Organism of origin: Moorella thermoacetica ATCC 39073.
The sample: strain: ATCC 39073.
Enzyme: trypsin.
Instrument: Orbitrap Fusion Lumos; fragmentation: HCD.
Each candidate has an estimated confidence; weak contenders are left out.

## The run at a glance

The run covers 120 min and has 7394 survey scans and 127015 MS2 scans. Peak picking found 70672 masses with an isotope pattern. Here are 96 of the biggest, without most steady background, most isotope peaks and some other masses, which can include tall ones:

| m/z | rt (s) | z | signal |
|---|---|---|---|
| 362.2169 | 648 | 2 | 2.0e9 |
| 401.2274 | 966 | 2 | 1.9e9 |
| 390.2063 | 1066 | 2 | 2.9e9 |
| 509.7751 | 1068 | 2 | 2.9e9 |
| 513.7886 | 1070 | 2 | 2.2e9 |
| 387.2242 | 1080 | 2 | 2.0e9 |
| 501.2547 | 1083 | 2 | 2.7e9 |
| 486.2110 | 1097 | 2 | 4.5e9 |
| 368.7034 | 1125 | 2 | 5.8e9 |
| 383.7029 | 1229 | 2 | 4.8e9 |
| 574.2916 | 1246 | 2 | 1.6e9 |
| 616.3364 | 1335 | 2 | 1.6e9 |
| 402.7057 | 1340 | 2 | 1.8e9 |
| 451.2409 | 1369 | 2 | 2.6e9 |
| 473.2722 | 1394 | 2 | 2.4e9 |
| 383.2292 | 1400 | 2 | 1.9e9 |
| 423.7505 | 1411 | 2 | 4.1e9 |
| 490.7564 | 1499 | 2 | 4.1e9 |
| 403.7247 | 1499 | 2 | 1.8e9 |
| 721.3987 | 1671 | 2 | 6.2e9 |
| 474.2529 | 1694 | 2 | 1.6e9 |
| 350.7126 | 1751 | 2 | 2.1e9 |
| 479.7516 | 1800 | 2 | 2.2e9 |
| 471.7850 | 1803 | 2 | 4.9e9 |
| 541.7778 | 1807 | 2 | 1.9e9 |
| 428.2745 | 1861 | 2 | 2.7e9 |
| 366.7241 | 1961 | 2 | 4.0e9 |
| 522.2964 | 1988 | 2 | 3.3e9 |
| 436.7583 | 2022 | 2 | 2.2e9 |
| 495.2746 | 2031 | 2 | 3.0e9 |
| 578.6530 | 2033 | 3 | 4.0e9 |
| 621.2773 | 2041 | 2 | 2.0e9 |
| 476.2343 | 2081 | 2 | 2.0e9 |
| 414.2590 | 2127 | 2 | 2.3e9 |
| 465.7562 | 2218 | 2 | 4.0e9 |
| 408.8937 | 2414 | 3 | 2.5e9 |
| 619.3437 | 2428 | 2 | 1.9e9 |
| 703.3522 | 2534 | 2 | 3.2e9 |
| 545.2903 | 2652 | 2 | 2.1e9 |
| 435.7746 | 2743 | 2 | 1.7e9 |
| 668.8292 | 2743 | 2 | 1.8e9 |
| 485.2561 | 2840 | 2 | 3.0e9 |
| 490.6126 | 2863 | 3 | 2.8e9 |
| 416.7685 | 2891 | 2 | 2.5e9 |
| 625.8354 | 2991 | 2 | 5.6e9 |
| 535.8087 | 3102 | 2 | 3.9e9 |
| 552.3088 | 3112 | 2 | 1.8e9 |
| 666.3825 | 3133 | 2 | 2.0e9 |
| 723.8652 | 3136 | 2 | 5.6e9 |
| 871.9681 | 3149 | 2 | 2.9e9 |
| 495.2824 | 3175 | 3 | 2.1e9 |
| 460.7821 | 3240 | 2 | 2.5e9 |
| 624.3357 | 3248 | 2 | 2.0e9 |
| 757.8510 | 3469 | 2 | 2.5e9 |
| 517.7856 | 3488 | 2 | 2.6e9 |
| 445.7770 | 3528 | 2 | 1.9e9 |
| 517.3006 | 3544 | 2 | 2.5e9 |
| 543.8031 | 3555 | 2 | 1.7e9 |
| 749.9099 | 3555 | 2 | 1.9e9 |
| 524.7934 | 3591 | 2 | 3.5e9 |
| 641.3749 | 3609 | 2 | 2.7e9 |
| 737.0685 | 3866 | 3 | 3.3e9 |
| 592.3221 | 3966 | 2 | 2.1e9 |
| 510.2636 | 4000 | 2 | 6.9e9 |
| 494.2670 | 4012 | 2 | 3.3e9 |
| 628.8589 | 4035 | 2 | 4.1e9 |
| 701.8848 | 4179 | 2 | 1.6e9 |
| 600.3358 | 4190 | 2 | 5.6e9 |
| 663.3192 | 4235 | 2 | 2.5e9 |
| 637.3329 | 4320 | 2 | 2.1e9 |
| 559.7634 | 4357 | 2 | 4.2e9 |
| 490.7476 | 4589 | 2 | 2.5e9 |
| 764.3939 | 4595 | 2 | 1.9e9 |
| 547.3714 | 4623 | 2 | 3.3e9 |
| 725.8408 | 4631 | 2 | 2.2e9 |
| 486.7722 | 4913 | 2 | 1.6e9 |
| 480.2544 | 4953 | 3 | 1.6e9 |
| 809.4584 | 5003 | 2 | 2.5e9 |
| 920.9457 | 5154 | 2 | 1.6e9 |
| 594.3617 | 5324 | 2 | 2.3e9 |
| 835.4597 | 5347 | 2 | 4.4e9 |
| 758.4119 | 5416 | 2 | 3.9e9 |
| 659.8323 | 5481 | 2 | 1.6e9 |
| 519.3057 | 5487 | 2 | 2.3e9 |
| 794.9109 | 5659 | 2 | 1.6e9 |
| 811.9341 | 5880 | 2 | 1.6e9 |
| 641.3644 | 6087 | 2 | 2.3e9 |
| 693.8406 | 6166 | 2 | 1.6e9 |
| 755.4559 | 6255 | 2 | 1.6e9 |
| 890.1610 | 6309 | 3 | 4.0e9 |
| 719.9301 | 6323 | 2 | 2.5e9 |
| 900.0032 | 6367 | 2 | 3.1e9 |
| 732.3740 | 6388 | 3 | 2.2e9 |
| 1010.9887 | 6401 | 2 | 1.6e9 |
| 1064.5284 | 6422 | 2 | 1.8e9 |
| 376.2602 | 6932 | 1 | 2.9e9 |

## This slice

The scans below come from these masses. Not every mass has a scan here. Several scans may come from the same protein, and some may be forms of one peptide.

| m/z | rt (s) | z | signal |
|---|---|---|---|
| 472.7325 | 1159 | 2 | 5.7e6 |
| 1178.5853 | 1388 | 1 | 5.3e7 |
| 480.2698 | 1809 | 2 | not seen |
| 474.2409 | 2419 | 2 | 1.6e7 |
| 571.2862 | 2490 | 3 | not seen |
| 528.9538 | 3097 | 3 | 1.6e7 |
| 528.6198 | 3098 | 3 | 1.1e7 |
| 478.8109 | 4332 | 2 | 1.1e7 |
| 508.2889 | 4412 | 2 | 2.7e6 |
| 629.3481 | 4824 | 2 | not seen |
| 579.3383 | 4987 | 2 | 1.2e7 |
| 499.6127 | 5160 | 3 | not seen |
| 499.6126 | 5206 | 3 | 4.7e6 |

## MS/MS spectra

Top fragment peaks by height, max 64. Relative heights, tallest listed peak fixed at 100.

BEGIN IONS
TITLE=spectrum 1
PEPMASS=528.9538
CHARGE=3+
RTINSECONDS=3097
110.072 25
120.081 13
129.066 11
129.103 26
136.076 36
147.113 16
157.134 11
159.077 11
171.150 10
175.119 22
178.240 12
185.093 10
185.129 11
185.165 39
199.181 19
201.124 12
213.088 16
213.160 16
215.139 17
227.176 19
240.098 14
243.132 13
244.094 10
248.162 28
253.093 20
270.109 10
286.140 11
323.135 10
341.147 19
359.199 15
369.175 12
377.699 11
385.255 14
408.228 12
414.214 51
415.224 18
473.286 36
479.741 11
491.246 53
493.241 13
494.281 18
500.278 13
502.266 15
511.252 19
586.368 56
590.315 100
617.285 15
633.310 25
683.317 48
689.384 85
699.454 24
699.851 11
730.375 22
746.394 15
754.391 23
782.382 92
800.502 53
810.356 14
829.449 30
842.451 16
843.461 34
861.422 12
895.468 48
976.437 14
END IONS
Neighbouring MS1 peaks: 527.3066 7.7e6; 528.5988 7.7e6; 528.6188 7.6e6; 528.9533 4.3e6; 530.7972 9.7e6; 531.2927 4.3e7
Ranking:
- YLHPGDVLVVNETK via the M+1 peak (firm)
Assignments: 110.072 imm. H | 129.103 y1-H2O | 136.076 imm. Y | 147.113 y1 | 248.162 y2 | 270.109 internal PGD | 369.175 internal PGDV | 414.214 b3 | 491.246 y4 | 590.315 y5 | 683.317 b6 | 689.384 y6 | 754.391 a7 | 782.382 b7 | 895.468 b8

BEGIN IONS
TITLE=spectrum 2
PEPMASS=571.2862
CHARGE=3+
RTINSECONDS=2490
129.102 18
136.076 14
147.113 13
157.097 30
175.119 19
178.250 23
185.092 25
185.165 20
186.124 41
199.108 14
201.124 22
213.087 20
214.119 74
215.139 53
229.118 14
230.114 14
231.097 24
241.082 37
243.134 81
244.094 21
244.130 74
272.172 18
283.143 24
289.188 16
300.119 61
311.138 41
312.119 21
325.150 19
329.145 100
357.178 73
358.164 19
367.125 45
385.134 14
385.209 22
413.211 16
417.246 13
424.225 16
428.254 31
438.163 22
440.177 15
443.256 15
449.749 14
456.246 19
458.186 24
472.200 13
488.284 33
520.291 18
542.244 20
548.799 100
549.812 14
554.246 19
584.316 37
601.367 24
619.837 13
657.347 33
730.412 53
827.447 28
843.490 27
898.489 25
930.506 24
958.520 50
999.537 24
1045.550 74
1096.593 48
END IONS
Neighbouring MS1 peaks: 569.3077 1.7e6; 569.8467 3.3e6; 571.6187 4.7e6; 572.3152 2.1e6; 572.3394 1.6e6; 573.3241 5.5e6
Ranking:
- EEGSAAAPTAGLHFTPR (firm)
Assignments: 175.119 y1 | 214.119 internal AAA | 230.114 internal SAA | 231.097 a2 | 241.082 b2-H2O | 272.172 y2 | 385.134 b4-H2O | 449.749 y8++ | 520.291 y4 | 548.799 y10++ | 584.316 y11++ | 619.837 y12++ | 657.347 y5 | 827.447 y7 | 898.489 y8 | 999.537 y9 | 1096.593 y10

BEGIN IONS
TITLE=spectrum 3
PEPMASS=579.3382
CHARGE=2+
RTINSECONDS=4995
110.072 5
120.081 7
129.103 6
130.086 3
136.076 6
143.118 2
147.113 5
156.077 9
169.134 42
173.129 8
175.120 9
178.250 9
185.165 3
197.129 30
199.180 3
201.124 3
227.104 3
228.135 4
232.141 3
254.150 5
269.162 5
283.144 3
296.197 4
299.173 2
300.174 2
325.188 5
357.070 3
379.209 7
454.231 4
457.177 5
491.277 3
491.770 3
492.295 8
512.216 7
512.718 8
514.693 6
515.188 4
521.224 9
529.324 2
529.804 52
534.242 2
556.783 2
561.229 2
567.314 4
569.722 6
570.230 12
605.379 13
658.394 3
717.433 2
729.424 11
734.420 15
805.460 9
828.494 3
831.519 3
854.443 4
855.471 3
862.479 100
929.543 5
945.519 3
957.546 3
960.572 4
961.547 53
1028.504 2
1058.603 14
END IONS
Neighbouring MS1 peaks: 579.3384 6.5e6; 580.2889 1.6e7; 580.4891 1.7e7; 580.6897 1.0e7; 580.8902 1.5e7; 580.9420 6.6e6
Ranking:
- VPVGAELIFGR (firm)
Assignments: 120.081 imm. F | 169.134 a2 | 175.120 y1 | 197.129 b2 | 228.135 internal VGA | 232.141 y2 | 254.150 internal PVG | 296.197 b3 | 325.188 internal PVGA | 379.209 y3 | 454.231 internal PVGAE | 492.295 y4 | 529.804 y10++ | 567.314 internal PVGAEL | 605.379 y5 | 734.420 y6 | 805.460 y7 | 862.479 y8 | 961.547 y9 | 1058.603 y10

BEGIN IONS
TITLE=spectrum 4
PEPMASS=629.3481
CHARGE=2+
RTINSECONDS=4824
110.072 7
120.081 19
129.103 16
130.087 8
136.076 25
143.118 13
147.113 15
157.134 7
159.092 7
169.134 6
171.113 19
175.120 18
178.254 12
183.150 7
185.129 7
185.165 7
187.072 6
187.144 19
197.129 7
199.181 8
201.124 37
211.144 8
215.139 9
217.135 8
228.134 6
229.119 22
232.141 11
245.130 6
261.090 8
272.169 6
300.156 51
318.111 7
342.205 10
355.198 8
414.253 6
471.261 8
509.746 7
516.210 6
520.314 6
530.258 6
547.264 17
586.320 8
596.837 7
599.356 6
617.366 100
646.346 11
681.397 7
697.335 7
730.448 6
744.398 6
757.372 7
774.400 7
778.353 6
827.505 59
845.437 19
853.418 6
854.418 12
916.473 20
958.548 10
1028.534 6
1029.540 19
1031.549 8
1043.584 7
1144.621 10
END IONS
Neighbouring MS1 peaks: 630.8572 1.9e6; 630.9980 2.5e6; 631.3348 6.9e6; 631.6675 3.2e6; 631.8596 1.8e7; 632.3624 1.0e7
Ranking:
- LGEMPLPPYIK (firm)
Assignments: 129.103 y1-H2O | 130.087 y1-NH3 | 136.076 imm. Y | 143.118 a2 | 147.113 y1 | 171.113 b2 | 300.156 b3 | 318.111 internal GEM | 414.253 y7++ | 471.261 y8-NH3++ | 520.314 y4 | 617.366 y5 | 681.397 internal PLPPYI | 730.448 y6 | 827.505 y7 | 958.548 y8

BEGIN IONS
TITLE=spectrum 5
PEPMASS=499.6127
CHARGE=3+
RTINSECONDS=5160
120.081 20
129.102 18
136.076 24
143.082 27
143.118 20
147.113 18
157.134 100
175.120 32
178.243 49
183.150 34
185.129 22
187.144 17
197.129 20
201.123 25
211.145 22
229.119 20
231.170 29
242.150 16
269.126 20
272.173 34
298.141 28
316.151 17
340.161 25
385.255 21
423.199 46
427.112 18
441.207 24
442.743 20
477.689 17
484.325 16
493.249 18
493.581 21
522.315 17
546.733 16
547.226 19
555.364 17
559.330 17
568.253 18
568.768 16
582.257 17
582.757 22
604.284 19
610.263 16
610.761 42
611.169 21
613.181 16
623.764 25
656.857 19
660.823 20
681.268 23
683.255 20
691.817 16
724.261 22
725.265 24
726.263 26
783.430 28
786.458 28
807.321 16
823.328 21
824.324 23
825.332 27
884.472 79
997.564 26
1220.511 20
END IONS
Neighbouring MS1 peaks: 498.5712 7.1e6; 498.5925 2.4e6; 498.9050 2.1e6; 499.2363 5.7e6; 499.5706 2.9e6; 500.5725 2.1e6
Ranking:
- AIDSLITNFHLPR (firm)
Assignments: 120.081 imm. F | 157.134 a2 | 175.120 y1 | 185.129 b2 | 272.173 y2 | 298.141 internal IDS-H2O | 316.151 internal IDS | 385.255 y3 | 442.743 y7++ | 522.315 y4 | 656.857 y11++ | 783.430 y6 | 884.472 y7 | 997.564 y8

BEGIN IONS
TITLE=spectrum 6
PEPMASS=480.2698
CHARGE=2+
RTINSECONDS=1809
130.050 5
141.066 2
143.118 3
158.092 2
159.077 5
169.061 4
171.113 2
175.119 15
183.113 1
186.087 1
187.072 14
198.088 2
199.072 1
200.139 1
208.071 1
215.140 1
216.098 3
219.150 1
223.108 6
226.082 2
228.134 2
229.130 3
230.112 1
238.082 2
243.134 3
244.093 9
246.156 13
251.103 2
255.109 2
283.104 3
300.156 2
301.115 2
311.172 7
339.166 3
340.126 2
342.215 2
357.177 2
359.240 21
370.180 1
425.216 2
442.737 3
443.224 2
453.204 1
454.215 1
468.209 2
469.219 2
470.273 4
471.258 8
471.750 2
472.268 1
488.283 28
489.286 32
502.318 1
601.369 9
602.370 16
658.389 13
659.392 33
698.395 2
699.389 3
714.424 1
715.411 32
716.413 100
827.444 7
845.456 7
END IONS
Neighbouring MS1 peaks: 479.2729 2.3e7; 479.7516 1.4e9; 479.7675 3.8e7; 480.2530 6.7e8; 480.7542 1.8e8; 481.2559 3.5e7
Ranking: unassigned
Several fragments fit a peptide of similar m/z: GGEGGLELAR, 2+, precursor 479.75. Ions: 175.119 y1 | 244.093 b3 | 246.156 y2 | 301.115 b4 | 359.240 y3 | 488.283 y4 | 601.369 y5 | 658.389 y6 | 715.411 y7

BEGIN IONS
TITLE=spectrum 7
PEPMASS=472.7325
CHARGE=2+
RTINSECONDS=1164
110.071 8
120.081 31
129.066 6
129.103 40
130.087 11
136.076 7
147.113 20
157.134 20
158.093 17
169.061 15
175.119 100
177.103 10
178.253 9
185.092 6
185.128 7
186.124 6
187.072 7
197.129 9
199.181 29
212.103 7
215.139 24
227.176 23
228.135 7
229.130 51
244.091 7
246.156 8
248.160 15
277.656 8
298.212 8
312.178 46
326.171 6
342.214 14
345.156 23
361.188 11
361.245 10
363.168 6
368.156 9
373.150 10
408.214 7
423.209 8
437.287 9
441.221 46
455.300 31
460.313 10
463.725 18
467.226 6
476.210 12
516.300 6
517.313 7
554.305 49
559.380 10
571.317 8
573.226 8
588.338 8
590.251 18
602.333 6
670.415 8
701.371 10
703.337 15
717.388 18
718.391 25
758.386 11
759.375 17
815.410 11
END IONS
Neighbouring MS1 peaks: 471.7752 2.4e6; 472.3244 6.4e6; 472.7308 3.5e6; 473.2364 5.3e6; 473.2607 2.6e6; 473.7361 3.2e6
Ranking:
- EGGFLEHR (firm)
Assignments: 110.071 imm. H | 120.081 imm. F | 158.093 y1-NH3 | 169.061 b2-H2O | 175.119 y1 | 187.072 b2 | 244.091 b3 | 277.656 y4++ | 312.178 y2 | 373.150 b4-H2O | 408.214 y7++ | 423.209 y3-H2O | 441.221 y3 | 463.725 parent-H2O++ | 554.305 y4 | 701.371 y5 | 815.410 y7

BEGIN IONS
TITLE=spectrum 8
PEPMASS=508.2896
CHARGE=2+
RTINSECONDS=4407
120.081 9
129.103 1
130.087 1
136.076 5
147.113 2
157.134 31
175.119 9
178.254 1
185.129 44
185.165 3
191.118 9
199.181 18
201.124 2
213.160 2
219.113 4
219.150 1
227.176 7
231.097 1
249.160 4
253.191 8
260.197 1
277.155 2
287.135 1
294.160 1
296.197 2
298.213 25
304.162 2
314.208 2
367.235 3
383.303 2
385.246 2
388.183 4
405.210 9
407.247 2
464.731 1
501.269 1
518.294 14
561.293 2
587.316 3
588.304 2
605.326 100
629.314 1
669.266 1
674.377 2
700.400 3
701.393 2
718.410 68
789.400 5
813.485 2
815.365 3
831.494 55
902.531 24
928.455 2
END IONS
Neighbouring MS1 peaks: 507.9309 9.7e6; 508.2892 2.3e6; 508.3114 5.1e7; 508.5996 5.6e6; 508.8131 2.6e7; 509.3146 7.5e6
Ranking: unassigned
Several fragments fit a peptide of similar m/z: LALLSLTER, 2+, precursor 508.31. Ions: 175.119 y1 | 185.129 b2 | 298.213 b3 | 304.162 y2 | 405.210 y3 | 518.294 y4 | 605.326 y5 | 718.410 y6 | 831.494 y7 | 902.531 y8

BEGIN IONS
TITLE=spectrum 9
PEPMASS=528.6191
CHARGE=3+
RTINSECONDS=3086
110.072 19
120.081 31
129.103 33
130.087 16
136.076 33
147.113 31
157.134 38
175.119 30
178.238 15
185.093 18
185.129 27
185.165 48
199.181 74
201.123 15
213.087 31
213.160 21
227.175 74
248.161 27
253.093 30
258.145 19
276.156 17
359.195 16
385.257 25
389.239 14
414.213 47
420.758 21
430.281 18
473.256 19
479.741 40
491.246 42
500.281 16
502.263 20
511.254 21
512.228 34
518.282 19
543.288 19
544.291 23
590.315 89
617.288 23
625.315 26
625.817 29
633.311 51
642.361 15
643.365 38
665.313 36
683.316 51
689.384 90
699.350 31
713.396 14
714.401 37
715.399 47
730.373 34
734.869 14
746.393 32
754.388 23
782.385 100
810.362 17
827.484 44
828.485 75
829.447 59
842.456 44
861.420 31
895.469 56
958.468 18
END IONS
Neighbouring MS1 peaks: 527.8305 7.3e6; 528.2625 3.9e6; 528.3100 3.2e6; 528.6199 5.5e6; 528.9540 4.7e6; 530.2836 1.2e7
Ranking:
- YLHPGDVLVVNETK (firm)
Assignments: 110.072 imm. H | 129.103 y1-H2O | 130.087 y1-NH3 | 136.076 imm. Y | 147.113 y1 | 248.161 y2 | 359.195 y3-H2O | 414.213 b3 | 491.246 y4 | 590.315 y5 | 683.316 b6 | 689.384 y6 | 754.388 a7 | 782.385 b7 | 895.469 b8

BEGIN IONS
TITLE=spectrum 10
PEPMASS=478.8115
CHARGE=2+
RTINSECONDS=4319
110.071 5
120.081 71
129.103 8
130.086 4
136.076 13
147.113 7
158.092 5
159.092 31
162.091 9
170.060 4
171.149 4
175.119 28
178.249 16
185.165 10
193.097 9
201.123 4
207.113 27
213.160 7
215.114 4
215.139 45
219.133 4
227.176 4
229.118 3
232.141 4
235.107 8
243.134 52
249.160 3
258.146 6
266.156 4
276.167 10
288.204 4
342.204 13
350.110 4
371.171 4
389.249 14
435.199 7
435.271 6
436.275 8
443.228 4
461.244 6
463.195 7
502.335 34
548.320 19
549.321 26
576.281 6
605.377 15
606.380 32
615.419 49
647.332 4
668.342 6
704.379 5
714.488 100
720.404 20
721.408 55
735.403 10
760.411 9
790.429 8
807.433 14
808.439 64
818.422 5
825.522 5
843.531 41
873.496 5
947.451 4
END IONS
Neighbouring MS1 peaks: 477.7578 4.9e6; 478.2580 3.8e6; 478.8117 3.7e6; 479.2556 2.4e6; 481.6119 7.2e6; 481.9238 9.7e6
Ranking:
- IEVLLLTR (firm)
Assignments: 158.092 y1-NH3 | 175.119 y1 | 215.139 a2 | 243.134 b2 | 276.167 y2 | 342.204 b3 | 389.249 y3 | 502.335 y4 | 615.419 y5 | 714.488 y6 | 825.522 y7-H2O | 843.531 y7
Further peaks fit a co-eluting peptide: FSDGLFLR, 2+, precursor 477.76. Ions: 235.107 b2 | 288.204 y2 | 435.271 y3 | 605.377 y5 | 720.404 y6 | 807.433 y7

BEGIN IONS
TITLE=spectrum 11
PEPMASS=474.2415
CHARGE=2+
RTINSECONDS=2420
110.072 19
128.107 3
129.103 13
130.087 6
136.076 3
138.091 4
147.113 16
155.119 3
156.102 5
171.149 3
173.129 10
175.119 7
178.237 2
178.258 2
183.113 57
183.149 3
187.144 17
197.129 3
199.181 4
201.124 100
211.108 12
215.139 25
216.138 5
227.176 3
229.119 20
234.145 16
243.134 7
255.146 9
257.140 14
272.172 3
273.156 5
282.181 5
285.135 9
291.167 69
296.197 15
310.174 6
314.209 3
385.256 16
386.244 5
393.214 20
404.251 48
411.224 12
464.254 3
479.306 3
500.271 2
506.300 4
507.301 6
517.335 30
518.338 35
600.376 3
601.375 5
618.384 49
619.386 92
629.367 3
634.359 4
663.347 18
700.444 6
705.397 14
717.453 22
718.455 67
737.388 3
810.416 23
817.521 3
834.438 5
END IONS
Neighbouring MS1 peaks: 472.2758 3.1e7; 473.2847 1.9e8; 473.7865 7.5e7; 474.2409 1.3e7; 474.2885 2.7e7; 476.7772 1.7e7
Ranking:
- HFYDLPR (good)
Assignments: 110.072 imm. H | 136.076 imm. Y | 175.119 y1 | 255.146 y2-NH3 | 257.140 a2 | 272.172 y2 | 285.135 b2 | 385.256 y3 | 663.347 y5 | 810.416 y6
Further peaks fit a co-eluting peptide: EVVTLIGSK, 2+, precursor 473.28. Ions: 147.113 y1 | 229.119 b2 | 234.145 y2 | 291.167 y3 | 404.251 y4 | 517.335 y5 | 618.384 y6 | 717.453 y7

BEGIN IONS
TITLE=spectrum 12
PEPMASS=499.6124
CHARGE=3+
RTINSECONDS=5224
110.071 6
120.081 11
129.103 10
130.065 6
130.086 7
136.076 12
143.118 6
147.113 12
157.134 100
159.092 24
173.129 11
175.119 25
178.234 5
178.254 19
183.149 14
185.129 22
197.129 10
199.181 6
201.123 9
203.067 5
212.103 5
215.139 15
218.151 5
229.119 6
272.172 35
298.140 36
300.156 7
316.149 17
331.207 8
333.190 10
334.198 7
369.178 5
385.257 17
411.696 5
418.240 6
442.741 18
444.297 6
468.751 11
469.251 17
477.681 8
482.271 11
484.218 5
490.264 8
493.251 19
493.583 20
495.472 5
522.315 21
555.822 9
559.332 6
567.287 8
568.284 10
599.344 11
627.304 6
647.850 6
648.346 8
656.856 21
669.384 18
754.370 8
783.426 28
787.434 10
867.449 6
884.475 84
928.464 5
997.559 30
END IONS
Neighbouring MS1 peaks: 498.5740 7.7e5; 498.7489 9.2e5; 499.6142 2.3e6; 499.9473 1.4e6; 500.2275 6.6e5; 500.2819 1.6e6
The same precursor as scan 5. The peaks in common include scan 5's y2, y3, y4, y6, y7, y7++, y8 and y11++.
Ranking:
- AIDSLITNFHLPR (firm)
Assignments: 110.071 imm. H | 120.081 imm. F | 157.134 a2 | 173.129 internal SL-CO | 175.119 y1 | 185.129 b2 | 197.129 internal IT-H2O | 201.123 internal SL | 203.067 internal DS | 215.139 internal IT | 229.119 internal ID | 272.172 y2 | 298.140 internal IDS-H2O | 300.156 b3 | 316.149 internal IDS | 369.178 b4-H2O | 385.257 y3 | 442.741 y7++ | 522.315 y4 | 555.822 y9++ | 599.344 y10++ | 647.850 y11-H2O++ | 648.346 y11-NH3++ | 656.856 y11++ | 669.384 y5 | 783.426 y6 | 867.449 y7-NH3 | 884.475 y7 | 997.559 y8

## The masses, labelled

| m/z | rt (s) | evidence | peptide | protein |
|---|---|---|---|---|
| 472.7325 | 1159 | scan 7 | EGGFLEHR | queA |
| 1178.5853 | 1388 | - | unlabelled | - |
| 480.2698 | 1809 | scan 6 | unlabelled | - |
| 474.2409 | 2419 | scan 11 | HFYDLPR | queA |
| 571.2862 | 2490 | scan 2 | EEGSAAAPTAGLHFTPR | queA |
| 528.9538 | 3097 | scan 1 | YLHPGDVLVVNETK via the M+1 peak | queA |
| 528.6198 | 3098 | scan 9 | YLHPGDVLVVNETK | queA |
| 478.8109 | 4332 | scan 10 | IEVLLLTR | queA |
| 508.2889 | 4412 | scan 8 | unlabelled | - |
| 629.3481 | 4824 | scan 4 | LGEMPLPPYIK | queA |
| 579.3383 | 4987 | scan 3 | VPVGAELIFGR | queA |
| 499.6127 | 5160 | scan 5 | AIDSLITNFHLPR | queA |
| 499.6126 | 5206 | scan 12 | AIDSLITNFHLPR | queA |

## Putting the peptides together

- Scans 1, 2, 3, 4, 5, 7, 9, 10, 11 and 12: 8 peptides of S-adenosylmethionine:tRNA ribosyltransferase-isomerase (queA, Q2RHU2). These scans cover residues 34-62, 79-86, 102-112, 146-156, 172-188 and 290-302 of its 342 residues.